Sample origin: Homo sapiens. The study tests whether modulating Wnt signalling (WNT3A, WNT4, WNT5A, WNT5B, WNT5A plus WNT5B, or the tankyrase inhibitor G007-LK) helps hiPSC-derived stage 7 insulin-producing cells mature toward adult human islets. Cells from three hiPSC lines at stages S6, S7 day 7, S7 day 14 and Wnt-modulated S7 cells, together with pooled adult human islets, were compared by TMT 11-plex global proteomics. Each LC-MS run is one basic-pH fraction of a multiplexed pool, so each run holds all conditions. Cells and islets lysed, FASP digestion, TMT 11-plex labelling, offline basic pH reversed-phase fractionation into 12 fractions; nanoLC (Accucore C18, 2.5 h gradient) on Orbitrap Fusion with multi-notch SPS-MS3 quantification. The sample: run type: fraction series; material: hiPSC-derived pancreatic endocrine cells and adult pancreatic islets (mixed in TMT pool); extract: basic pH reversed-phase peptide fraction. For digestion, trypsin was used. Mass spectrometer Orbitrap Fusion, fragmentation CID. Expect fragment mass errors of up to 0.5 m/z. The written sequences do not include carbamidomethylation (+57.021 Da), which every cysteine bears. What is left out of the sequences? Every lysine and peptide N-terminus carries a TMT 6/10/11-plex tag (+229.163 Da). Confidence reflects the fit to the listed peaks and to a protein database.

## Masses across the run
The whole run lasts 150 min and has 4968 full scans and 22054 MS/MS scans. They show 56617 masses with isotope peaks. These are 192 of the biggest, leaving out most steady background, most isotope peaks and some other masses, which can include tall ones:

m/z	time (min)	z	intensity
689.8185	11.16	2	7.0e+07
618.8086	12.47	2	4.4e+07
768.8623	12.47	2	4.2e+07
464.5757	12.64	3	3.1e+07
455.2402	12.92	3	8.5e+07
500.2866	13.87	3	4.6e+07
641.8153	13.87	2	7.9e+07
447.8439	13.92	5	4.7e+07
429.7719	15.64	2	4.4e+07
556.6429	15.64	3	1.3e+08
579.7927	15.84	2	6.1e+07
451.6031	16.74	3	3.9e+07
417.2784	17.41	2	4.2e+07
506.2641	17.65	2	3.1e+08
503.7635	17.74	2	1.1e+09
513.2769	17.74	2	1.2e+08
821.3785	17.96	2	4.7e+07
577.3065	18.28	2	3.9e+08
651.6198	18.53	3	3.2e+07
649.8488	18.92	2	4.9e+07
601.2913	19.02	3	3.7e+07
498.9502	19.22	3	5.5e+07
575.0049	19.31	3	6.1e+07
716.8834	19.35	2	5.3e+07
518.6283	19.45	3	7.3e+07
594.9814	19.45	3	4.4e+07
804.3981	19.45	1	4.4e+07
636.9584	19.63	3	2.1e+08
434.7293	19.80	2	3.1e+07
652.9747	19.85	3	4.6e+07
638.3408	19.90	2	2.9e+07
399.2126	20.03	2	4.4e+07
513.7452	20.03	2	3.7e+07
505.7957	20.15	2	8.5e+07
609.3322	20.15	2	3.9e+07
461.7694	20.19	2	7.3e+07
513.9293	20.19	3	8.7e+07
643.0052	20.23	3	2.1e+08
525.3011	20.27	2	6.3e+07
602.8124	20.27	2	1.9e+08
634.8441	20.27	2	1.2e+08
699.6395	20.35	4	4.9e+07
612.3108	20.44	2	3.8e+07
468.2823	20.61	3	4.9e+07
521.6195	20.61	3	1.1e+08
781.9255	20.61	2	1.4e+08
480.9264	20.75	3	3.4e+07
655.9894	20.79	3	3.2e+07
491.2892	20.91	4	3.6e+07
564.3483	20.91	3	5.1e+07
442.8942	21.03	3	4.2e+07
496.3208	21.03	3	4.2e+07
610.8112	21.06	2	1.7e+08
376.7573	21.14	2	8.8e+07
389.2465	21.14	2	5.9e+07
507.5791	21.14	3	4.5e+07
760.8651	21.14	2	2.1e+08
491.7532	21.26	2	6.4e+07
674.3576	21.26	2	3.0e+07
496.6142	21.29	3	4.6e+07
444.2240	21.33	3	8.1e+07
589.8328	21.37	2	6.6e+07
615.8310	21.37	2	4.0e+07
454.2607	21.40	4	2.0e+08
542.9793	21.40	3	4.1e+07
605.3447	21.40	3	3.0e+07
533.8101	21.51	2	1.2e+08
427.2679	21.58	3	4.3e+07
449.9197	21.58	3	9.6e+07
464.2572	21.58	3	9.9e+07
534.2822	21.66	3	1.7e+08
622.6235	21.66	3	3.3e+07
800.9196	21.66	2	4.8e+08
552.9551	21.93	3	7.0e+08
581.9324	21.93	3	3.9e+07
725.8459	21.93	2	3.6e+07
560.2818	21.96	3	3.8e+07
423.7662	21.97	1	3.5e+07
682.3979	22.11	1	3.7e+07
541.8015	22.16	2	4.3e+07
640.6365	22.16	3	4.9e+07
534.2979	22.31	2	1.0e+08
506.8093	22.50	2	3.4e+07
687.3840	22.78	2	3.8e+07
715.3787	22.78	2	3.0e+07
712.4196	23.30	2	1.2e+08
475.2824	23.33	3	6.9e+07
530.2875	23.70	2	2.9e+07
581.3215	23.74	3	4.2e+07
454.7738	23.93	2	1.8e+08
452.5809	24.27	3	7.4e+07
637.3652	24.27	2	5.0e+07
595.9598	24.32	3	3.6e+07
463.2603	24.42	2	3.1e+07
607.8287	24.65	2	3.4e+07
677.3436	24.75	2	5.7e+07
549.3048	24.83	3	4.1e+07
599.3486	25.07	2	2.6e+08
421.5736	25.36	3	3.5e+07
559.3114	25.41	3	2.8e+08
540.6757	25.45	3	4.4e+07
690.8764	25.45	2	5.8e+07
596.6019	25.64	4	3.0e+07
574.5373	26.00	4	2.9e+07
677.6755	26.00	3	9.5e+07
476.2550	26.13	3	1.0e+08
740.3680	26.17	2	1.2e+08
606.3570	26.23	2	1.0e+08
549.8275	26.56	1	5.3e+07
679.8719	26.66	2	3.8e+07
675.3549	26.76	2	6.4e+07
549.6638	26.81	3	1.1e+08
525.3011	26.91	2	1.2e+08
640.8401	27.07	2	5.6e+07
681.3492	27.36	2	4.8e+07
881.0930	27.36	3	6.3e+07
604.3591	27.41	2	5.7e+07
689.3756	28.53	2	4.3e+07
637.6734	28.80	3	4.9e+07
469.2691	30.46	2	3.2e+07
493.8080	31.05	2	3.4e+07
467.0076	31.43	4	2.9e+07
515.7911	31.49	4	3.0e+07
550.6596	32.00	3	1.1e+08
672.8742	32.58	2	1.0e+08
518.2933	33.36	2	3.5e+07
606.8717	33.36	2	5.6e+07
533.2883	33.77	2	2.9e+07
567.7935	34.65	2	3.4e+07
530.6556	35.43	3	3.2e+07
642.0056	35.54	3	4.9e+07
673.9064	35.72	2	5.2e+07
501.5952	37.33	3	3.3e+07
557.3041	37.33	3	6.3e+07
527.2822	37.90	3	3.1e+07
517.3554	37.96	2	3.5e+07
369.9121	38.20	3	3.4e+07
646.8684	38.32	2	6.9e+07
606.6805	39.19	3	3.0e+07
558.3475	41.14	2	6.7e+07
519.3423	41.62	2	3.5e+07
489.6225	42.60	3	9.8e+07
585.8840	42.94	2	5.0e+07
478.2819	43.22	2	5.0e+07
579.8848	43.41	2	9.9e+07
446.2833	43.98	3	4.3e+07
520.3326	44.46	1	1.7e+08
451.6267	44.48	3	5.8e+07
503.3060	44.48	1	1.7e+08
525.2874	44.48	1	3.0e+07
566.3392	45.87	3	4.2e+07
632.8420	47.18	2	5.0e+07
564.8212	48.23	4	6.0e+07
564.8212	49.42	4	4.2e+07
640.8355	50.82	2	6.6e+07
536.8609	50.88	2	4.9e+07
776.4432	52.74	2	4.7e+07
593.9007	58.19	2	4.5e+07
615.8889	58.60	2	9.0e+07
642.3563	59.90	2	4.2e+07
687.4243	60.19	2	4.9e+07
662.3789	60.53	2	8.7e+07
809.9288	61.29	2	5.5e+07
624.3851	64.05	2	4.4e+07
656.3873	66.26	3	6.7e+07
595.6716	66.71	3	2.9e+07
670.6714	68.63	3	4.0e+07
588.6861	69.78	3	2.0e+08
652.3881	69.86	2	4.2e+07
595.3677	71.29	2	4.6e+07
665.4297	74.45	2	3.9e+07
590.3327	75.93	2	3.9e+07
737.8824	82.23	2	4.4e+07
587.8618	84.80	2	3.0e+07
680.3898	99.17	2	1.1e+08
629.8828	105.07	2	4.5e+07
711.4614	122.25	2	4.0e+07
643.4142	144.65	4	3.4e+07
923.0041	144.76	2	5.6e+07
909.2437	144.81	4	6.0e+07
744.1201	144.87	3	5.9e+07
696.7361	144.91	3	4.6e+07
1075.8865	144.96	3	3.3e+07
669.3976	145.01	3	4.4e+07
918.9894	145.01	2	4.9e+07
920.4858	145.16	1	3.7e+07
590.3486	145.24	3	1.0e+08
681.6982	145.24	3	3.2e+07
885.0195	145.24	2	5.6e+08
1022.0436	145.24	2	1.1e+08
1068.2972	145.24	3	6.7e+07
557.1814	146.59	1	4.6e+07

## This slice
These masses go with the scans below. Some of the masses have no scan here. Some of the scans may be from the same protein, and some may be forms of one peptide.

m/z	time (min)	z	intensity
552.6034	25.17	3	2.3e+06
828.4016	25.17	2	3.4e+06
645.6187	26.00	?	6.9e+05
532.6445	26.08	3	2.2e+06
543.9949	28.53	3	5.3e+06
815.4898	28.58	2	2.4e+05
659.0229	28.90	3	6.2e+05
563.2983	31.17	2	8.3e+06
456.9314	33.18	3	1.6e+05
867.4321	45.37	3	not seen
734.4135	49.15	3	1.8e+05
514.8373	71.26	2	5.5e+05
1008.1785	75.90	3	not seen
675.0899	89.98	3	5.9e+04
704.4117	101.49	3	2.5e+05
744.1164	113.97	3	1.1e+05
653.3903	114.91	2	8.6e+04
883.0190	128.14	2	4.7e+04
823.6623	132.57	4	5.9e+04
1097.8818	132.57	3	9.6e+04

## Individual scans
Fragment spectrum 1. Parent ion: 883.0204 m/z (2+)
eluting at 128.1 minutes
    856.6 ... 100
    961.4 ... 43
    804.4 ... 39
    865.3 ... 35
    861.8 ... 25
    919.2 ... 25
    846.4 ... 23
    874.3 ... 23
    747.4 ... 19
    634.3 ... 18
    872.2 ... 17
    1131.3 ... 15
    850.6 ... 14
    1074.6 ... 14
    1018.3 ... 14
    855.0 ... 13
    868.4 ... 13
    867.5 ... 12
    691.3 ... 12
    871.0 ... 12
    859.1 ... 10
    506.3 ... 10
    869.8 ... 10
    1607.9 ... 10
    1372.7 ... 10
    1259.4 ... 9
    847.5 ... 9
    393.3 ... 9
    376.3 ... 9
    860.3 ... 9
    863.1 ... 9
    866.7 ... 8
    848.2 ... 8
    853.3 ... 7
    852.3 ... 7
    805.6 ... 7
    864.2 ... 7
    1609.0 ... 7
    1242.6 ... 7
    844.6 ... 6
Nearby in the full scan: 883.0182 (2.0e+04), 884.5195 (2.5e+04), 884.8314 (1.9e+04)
Peak labels:
| m/z | ion |
|---|---|
| 376.3 | y1 +K |
| 691.3 | y4 +SNN |
| 804.4 | y5 +L |
| 1372.7 | y10 |
| 393.3 | b1 +Y |
| 506.3 | b2 +L |
| 634.3 | b3 +Q |
| 747.4 | b4 +L |
| 846.4 | b5 +V |
| 961.4 | b6 +D |
| 1074.6 | b7 +L |
| 1242.6 | y9-NH3 |
| 805.6 | y5 isotope |
| 847.5 | b5 isotope |
Peptide: YLQLVDLSNNK, firm

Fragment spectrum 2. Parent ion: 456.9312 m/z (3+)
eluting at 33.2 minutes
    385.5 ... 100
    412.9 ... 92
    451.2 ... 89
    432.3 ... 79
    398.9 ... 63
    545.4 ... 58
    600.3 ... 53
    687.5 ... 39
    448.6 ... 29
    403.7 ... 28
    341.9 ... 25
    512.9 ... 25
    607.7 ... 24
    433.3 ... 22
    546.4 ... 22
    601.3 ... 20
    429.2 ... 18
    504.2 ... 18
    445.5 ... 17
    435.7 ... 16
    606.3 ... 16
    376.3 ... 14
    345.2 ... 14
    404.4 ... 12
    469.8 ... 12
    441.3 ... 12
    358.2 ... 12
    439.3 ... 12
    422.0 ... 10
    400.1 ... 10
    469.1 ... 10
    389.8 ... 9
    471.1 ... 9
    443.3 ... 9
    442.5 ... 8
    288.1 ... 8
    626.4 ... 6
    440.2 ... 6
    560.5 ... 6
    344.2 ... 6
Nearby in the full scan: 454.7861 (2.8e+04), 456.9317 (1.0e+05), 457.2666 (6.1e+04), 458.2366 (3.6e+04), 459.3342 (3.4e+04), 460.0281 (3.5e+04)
Peak labels:
| m/z | ion |
|---|---|
| 345.2 | y3 +LGR |
| 432.3 | y4 +S |
| 545.4 | y5 +L |
| 341.9 | y6^2+ +H |
| 385.5 | y7^2+ +S |
| 358.2 | b1 +Q |
| 600.3 | b3 +LE |
| 687.5 | b4 +S |
| 344.2 | b4^2+ |
| 412.9 | b5^2+ +H |
| 512.9 | b7^2+ +LS |
| 560.5 | b8-H2O^2+ |
| 443.3 | a2 |
| 451.2 | p-H2O^3+ |
| 433.3 | y4 isotope |
| 546.4 | y5 isotope |
| 601.3 | b3 isotope |
Peptide: QLESHLSLGR, firm

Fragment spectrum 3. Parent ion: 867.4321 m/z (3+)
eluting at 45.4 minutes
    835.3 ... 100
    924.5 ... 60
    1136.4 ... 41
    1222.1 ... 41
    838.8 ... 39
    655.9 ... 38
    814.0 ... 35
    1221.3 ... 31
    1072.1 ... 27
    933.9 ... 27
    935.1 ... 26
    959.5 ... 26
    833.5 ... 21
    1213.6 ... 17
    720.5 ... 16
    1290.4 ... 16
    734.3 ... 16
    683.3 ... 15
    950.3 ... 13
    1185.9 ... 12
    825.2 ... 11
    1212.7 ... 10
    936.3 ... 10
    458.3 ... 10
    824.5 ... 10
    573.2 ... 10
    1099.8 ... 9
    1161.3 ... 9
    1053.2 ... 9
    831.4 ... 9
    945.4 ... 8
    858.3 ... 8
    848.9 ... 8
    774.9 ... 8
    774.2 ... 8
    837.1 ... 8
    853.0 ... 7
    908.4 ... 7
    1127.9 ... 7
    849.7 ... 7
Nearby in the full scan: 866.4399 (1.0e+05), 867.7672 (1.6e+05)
Peak labels:
| m/z | ion |
|---|---|
| 683.3 | y6 |
| 924.5 | y9 +PGS |
| 655.9 | y12^2+ +TRE |
| 720.5 | y13^2+ +E |
| 833.5 | y15^2+ +PE |
| 933.9 | y17^2+ +SN |
| 1072.1 | y19^2+ +FE |
| 1136.4 | y20^2+ +E |
| 458.3 | b2 +VE |
| 734.3 | b4 +FE |
| 1290.4 | b9 |
| 774.9 | b11^2+ +TR |
| 838.8 | b12^2+ +E |
| 959.5 | b15^2+ +PGS |
| 1213.6 | b20^2+ |
| 824.5 | y15-H2O^2+ |
| 950.3 | b15-H2O^2+ |
Peptide: VEFESNPEETREPGSPPSVQR, firm

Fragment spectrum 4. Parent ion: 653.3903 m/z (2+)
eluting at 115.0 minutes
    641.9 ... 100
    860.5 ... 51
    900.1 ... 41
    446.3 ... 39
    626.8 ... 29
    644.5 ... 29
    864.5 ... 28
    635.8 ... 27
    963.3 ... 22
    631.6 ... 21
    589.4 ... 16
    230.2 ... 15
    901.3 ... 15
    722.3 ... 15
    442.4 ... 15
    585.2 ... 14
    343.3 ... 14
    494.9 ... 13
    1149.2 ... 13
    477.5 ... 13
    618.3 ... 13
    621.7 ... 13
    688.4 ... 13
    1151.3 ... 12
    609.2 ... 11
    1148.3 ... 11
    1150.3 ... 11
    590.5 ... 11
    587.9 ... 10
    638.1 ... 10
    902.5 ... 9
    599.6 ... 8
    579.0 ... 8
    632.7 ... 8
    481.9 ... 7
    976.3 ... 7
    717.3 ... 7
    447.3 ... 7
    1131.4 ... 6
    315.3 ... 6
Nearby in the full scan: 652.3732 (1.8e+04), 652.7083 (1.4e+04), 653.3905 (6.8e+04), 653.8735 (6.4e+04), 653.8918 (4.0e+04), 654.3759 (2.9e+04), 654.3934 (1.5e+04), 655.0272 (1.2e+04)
Peak labels:
| m/z | ion |
|---|---|
| 446.3 | y4 |
| 618.3 | y6 +GD |
| 717.3 | y7 +V |
| 864.5 | y8 +F |
| 343.3 | b1 +L |
| 442.4 | b2 +V |
| 589.4 | b3 +F |
| 688.4 | b4 +V |
| 860.5 | b6 +GD |
| 315.3 | a1 |
| 644.5 | p-H2O^2+ |
| 447.3 | y4 isotope |
Peptide: LVFVGDTLGR, firm

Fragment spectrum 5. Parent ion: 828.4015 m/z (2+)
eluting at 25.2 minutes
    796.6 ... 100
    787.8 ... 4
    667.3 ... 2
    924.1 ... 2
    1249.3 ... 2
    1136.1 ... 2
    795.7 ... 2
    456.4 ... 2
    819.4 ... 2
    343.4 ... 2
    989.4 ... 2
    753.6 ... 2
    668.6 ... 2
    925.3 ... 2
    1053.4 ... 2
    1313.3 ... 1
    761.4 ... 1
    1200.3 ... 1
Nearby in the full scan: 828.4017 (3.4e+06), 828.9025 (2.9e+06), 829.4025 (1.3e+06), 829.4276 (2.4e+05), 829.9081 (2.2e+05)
Peak labels:
| m/z | ion |
|---|---|
| 667.3 | y6 |
| 796.6 | y7 +E |
| 456.4 | b2 +LL |
| 989.4 | b6 |
Peptide: LLM(ox)EQESSACSR, firm

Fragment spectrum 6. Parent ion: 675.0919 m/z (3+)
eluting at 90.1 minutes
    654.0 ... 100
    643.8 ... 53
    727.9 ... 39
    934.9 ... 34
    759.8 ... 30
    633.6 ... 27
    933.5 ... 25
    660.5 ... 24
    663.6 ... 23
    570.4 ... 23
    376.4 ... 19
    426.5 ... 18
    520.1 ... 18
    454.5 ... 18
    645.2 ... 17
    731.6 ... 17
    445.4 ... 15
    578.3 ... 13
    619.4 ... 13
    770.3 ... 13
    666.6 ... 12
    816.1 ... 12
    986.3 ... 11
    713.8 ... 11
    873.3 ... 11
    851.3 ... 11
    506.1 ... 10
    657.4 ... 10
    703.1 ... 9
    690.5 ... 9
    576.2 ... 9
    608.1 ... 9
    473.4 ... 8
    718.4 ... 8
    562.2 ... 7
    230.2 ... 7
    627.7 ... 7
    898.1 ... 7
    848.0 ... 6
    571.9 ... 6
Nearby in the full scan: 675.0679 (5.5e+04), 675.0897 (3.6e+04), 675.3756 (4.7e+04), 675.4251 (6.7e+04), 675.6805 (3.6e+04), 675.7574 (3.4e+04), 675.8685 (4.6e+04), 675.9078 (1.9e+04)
Peak labels:
| m/z | ion |
|---|---|
| 376.4 | y1 +K |
| 473.4 | y2 +P |
| 570.4 | y3 +P |
| 571.9 | y6^2+ +SQK |
| 703.1 | y8^2+ +VY |
| 759.8 | y9^2+ +L |
| 619.4 | b3 +YLL |
| 718.4 | b4 +V |
| 727.9 | b8^2+ |
| 690.5 | a4 |
Peptide: YLLVYSQKPPK, firm

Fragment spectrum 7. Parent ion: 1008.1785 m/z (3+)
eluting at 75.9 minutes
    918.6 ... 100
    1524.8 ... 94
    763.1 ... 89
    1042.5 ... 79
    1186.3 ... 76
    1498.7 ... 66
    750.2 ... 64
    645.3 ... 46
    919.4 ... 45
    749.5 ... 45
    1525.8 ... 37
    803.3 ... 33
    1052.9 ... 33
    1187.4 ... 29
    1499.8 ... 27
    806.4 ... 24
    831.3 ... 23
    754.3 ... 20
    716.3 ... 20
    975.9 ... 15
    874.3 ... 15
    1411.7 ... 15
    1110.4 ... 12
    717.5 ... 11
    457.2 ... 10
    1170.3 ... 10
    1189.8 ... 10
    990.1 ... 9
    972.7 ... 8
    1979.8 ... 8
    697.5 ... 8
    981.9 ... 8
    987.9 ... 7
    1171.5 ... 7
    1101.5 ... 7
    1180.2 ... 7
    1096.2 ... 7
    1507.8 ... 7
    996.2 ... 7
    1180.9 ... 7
Peak labels:
| m/z | ion |
|---|---|
| 645.3 | y7 |
| 716.3 | y8 +A |
| 803.3 | y9 +S |
| 874.3 | y10 +A |
| 1042.5 | y12 +PA |
| 1170.3 | y13 +Q |
| 1498.7 | y17 |
| 750.2 | y17^2+ |
| 806.4 | y18^2+ +L |
| 975.9 | y21^2+ +NPQ |
| 1052.9 | y23^2+ +PG |
| 831.3 | b6 |
| 918.6 | b7 +S |
| 1186.3 | b10 +PGN |
| 1411.7 | b12 +PQ |
| 1524.8 | b13 +L |
| 763.1 | b13^2+ |
| 1110.4 | b21^2+ |
| 1189.8 | b23^2+ +SA |
| 1507.8 | b13-NH3 |
| 981.9 | b18-H2O^2+ |
| 1101.5 | b21-H2O^2+ |
| 919.4 | b7 isotope |
| 1187.4 | b10 isotope |
| 1499.8 | y17 isotope |
| 1525.8 | b13 isotope |
Peptide: APATFNSPGNPQLPGSSQPAASAPSSAAGR, good

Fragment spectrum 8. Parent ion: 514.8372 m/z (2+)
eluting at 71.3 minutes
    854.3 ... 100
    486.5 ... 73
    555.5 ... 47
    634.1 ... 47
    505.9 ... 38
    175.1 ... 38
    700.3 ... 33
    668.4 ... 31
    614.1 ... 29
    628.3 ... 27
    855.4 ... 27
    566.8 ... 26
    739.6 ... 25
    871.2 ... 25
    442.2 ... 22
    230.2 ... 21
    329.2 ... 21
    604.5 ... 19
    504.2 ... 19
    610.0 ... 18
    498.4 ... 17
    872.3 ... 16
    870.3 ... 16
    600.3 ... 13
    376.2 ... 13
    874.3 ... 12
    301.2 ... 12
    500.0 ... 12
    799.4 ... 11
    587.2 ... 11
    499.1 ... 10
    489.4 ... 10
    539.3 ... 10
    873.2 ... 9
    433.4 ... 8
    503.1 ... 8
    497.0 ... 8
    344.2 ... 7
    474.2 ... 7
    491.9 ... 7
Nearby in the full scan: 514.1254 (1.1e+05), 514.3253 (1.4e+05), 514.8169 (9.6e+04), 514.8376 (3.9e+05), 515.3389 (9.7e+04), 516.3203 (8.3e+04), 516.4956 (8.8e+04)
Peak labels:
| m/z | ion |
|---|---|
| 175.1 | y1 +R |
| 474.2 | y4 +LAD |
| 587.2 | y5 +L |
| 700.3 | y6 +L |
| 329.2 | b1 +V |
| 442.2 | b2 +L |
| 555.5 | b3 +L |
| 668.4 | b4 +L |
| 739.6 | b5 +A |
| 344.2 | y3-NH3 |
| 301.2 | a1 |
| 505.9 | p-H2O^2+ |
Peptide: VLLLADR, firm

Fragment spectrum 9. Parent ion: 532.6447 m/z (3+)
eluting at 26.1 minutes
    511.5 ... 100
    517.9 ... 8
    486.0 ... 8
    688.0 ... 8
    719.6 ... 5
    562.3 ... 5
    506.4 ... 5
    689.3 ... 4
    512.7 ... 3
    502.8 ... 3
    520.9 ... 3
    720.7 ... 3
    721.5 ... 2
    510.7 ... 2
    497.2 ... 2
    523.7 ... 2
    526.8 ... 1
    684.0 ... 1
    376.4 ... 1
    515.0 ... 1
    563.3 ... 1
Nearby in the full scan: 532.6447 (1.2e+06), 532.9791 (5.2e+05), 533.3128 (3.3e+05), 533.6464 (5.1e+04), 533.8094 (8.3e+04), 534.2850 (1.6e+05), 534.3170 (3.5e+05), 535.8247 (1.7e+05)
Peak labels:
| m/z | ion |
|---|---|
| 562.3 | y2 +WK |
| 517.9 | b6^2+ |
| 563.3 | y2 isotope |
Peptide: KGM(ox)AGDWK, good

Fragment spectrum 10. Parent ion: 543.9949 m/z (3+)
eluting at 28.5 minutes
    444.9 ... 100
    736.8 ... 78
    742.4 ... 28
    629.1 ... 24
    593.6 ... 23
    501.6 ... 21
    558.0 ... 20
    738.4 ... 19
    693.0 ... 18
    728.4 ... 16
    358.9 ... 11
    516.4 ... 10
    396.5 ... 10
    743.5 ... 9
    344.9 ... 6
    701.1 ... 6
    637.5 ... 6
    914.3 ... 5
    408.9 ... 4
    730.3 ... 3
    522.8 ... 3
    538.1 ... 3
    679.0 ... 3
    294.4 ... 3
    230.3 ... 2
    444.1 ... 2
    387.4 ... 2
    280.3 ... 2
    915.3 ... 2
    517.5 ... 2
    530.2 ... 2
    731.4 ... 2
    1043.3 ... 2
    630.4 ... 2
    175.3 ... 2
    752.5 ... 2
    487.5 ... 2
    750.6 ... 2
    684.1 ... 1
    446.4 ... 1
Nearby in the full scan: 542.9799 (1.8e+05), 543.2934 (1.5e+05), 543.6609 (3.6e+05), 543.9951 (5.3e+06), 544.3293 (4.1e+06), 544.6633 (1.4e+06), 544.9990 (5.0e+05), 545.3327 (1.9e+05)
Peak labels:
| m/z | ion |
|---|---|
| 444.9 | y4 |
| 629.1 | y6 +IA |
| 742.4 | y7 +L |
| 914.3 | y9 +GD |
| 1043.3 | y10 +E |
| 358.9 | b2^2+ +KE |
| 387.4 | b3^2+ +G |
| 501.6 | b5^2+ +DL |
| 558.0 | b6^2+ +I |
| 593.6 | b7^2+ +A |
| 693.0 | b9^2+ +AQ |
| 728.4 | b10^2+ +A |
| 538.1 | p-H2O^3+ |
| 743.5 | y7 isotope |
| 915.3 | y9 isotope |
Peptide: KEGDLIAAQAR, firm

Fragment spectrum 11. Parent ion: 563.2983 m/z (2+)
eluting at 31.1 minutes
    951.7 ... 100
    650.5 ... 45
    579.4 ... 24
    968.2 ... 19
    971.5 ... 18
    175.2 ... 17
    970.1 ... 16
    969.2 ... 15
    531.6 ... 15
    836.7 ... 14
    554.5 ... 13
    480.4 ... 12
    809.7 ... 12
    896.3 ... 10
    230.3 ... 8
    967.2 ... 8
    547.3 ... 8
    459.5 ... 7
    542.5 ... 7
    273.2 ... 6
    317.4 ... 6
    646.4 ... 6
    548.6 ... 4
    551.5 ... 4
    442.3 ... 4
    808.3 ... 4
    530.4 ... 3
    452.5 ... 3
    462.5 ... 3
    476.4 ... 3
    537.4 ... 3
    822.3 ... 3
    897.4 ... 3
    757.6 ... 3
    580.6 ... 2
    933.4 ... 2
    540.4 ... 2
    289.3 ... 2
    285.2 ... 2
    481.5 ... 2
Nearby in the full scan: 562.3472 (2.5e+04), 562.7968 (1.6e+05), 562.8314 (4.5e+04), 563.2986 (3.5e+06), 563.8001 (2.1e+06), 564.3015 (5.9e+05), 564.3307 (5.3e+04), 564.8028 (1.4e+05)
Peak labels:
| m/z | ion |
|---|---|
| 175.2 | y1 +R |
| 476.4 | y3 +WD |
| 547.3 | y4 +A |
| 646.4 | y5 +V |
| 809.7 | y6 +Y |
| 317.4 | b1 +S |
| 480.4 | b2 +Y |
| 579.4 | b3 +V |
| 650.5 | b4 +A |
| 836.7 | b5 +W |
| 951.7 | b6 +D |
| 273.2 | y2-NH3 |
| 459.5 | y3-NH3 |
| 530.4 | y4-NH3 |
| 462.5 | b2-H2O |
| 289.3 | a1 |
| 452.5 | a2 |
| 551.5 | a3 |
| 554.5 | p-H2O^2+ |
| 481.5 | b2 isotope |
| 580.6 | b3 isotope |
Peptide: SYVAWDR, firm

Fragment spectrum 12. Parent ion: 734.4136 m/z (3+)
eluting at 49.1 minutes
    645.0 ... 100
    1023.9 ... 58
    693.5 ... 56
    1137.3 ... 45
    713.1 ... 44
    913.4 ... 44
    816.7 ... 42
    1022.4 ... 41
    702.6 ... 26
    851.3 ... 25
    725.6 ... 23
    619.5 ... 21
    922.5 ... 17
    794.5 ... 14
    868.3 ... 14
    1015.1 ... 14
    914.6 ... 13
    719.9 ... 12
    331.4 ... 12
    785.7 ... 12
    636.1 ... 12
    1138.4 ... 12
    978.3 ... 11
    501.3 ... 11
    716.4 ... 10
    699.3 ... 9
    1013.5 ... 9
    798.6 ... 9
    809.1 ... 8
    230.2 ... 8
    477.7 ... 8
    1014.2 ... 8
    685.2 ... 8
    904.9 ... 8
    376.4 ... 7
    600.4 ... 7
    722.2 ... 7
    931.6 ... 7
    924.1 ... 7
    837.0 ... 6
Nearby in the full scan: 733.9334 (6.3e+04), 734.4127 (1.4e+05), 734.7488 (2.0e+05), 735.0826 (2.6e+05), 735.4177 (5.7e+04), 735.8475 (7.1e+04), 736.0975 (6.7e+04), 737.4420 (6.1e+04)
Peak labels:
| m/z | ion |
|---|---|
| 501.3 | y5 |
| 816.7 | y8 +TTL |
| 931.6 | y9 +D |
| 645.0 | y10^2+ +K |
| 702.6 | y11^2+ +D |
| 809.1 | y13^2+ +NV |
| 922.5 | y15^2+ +NL |
| 699.3 | b4 |
| 798.6 | b5 +V |
| 913.4 | b6 +D |
| 693.5 | b8^2+ +KD |
| 794.5 | b10^2+ +TT |
| 851.3 | b11^2+ +L |
| 1014.2 | b15^2+ |
| 785.7 | b10-H2O^2+ |
| 636.1 | b7^2+ or y10-H2O^2+ |
Peptide: QNLNVDKDTTLPASAR, firm

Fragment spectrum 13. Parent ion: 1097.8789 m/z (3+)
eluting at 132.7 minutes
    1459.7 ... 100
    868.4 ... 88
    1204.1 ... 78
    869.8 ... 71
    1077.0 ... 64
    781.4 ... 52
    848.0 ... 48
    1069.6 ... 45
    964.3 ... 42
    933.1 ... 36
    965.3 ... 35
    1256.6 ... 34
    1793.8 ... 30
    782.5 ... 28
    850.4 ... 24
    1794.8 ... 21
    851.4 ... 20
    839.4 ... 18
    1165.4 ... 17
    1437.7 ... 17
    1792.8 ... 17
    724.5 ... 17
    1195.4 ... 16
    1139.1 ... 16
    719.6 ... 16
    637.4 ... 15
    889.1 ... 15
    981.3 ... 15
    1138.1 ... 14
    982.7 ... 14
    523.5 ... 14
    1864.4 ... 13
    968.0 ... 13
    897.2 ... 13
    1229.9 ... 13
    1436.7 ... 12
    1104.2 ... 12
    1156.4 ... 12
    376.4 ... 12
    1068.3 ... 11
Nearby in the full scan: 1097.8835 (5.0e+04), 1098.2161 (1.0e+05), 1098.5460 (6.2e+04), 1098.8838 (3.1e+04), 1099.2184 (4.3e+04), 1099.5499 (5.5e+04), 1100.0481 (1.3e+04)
Peak labels:
| m/z | ion |
|---|---|
| 376.4 | y1 +K |
| 523.5 | y2 +F |
| 637.4 | y3 +N |
| 724.5 | y4 +S |
| 781.4 | y5 +G |
| 868.4 | y6 +S |
| 981.3 | y7 +I |
| 1068.3 | y8 +S |
| 850.4 | b5 |
| 964.3 | b6 +N |
| 1436.7 | b10 |
| 1792.8 | b13 +QEV |
| 897.2 | b13^2+ |
| 968.0 | b15^2+ +AA |
| 782.5 | y5 isotope |
Peptide: LYTNENPNNFQEVAADSSSISGSNFK, good

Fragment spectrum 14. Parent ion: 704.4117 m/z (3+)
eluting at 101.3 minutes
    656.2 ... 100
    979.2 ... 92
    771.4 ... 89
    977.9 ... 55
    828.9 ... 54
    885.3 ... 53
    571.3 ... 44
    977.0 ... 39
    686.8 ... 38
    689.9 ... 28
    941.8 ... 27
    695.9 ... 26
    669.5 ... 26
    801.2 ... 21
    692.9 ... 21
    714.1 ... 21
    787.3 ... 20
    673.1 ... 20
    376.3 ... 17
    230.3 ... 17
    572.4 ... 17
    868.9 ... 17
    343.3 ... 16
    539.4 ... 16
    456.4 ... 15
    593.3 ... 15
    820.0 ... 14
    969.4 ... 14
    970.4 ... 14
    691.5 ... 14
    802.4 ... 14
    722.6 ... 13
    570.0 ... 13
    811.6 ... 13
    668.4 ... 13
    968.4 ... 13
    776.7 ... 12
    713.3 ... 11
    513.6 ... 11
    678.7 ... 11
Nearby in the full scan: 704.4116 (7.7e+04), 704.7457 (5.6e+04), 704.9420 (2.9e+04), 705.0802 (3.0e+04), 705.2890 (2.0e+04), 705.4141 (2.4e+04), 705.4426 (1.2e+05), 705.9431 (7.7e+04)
Peak labels:
| m/z | ion |
|---|---|
| 376.3 | y1 +K |
| 539.4 | y2 +Y |
| 668.4 | y3 +E |
| 513.6 | y4^2+ +K |
| 570.0 | y5^2+ +L |
| 656.2 | y7^2+ +TA |
| 771.4 | y9^2+ +DD |
| 828.9 | y10^2+ +N(deam) |
| 885.3 | y11^2+ +L |
| 343.3 | b1 +I |
| 456.4 | b2 +L |
| 571.3 | b3 +N(deam) |
| 722.6 | b9^2+ |
| 787.3 | b10^2+ +E |
| 868.9 | b11^2+ +Y |
| 669.5 | b4-NH3 |
| 572.4 | b3 isotope |
Peptide: ILN(deam)DDTALKEYK, firm

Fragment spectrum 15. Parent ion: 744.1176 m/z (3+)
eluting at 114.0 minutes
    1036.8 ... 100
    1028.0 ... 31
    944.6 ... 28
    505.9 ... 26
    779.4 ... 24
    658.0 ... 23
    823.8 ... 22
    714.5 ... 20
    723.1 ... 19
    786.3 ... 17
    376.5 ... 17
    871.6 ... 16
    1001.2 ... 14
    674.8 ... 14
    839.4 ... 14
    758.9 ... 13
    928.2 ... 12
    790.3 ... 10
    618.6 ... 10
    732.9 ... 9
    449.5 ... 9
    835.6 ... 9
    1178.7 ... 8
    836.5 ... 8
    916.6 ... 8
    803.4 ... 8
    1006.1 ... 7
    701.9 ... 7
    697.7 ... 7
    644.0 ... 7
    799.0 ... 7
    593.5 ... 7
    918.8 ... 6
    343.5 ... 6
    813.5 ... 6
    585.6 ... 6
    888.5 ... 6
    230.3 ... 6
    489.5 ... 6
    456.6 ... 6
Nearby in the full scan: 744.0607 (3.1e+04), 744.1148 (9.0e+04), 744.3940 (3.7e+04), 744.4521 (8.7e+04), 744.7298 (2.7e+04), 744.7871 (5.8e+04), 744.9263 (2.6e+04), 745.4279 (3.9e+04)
Peak labels:
| m/z | ion |
|---|---|
| 376.5 | y1 +K |
| 489.5 | y2 +L |
| 803.4 | y5 +ENA |
| 916.6 | y6 +L |
| 701.9 | y8^2+ +KE |
| 758.9 | y9^2+ +N |
| 823.8 | y10^2+ +E |
| 944.6 | y12^2+ +LE |
| 343.5 | b1 +I |
| 456.6 | b2 +L |
| 585.6 | b3 +E |
| 593.5 | b6^2+ +ENK |
| 658.0 | b7^2+ +E |
| 779.4 | b9^2+ +LE |
| 871.6 | b11^2+ +NA |
| 928.2 | b12^2+ +L |
| 714.5 | b4 or b8^2+ |
Peptide: ILEENKELENALK, firm

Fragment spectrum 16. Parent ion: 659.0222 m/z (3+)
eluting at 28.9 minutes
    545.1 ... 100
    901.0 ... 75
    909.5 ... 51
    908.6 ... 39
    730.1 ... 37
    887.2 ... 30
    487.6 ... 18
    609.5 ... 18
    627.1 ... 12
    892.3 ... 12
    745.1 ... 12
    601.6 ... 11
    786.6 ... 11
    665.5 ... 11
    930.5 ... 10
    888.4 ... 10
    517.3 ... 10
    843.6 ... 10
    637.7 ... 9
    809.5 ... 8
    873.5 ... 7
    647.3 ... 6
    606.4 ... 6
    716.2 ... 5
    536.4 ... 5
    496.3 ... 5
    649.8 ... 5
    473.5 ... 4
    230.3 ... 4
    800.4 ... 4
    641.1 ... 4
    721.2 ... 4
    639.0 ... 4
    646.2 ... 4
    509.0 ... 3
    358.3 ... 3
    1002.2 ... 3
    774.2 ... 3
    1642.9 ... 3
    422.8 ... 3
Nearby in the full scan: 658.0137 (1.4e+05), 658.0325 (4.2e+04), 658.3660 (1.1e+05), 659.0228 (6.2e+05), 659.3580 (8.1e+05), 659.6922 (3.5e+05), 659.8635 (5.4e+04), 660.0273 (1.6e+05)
Peak labels:
| m/z | ion |
|---|---|
| 517.3 | y4 |
| 646.2 | y5 +E |
| 774.2 | y6 +Q |
| 887.2 | y7 +L |
| 745.1 | y10^2+ +KED |
| 809.5 | y11^2+ +E |
| 358.3 | b1 +Q |
| 422.8 | b3^2+ +EK |
| 487.6 | b4^2+ +E |
| 545.1 | b5^2+ +D |
| 601.6 | b6^2+ +L |
| 665.5 | b7^2+ +Q |
| 730.1 | b8^2+ +E |
| 786.6 | b9^2+ +L |
| 843.6 | b10^2+ +N |
| 901.0 | b11^2+ +D |
| 800.4 | y11-H2O^2+ |
| 721.2 | b8-H2O^2+ |
| 892.3 | b11-H2O^2+ |
| 888.4 | y7 isotope |
Peptide: QEKEDLQELNDR, firm

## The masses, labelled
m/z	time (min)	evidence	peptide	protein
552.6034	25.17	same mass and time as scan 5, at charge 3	LLM(ox)EQESSACSR	PEX11B
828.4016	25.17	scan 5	LLM(ox)EQESSACSR	PEX11B
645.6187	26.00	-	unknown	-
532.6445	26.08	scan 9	KGM(ox)AGDWK	SULT1A3 (or a close relative)
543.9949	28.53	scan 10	KEGDLIAAQAR	LMNA
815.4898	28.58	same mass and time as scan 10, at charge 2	KEGDLIAAQAR	LMNA
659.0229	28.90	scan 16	QEKEDLQELNDR	LMNA
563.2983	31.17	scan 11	SYVAWDR	PRKDC
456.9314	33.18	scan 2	QLESHLSLGR	PEX11B
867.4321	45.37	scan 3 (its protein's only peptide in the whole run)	VEFESNPEETREPGSPPSVQR	CCDC86 (rests on one peptide)
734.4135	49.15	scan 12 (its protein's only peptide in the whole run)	QNLNVDKDTTLPASAR	HMMR (rests on one peptide)
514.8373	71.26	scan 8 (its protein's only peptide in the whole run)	VLLLADR	CTNNAL1 (rests on one peptide)
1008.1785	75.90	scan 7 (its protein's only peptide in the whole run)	APATFNSPGNPQLPGSSQPAASAPSSAAGR	GPRIN3 (rests on one peptide)
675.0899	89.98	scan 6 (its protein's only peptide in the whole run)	YLLVYSQKPPK	PARP16 (rests on one peptide)
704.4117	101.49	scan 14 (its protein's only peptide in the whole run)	ILN(deam)DDTALKEYK	RAD23B (rests on one peptide)
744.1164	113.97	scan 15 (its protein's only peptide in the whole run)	ILEENKELENALK	FAP (rests on one peptide)
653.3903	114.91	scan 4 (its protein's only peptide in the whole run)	LVFVGDTLGR	EFS (rests on one peptide)
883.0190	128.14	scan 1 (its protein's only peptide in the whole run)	YLQLVDLSNNK	SLIT1 (rests on one peptide)
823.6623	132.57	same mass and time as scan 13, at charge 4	LYTNENPNNFQEVAADSSSISGSNFK	PNLIP
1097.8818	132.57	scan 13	LYTNENPNNFQEVAADSSSISGSNFK	PNLIP

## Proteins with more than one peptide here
- Scans 2 and 5: 2 peptides of Peroxisomal membrane protein 11B (PEX11B, O96011). These scans cover residues 47-56 and 144-155 of its 259 residues.
- Scans 10 and 16: 2 peptides of Prelamin-A/C (LMNA, P02545). These scans cover residues 30-41 and 123-133 of its 664 residues.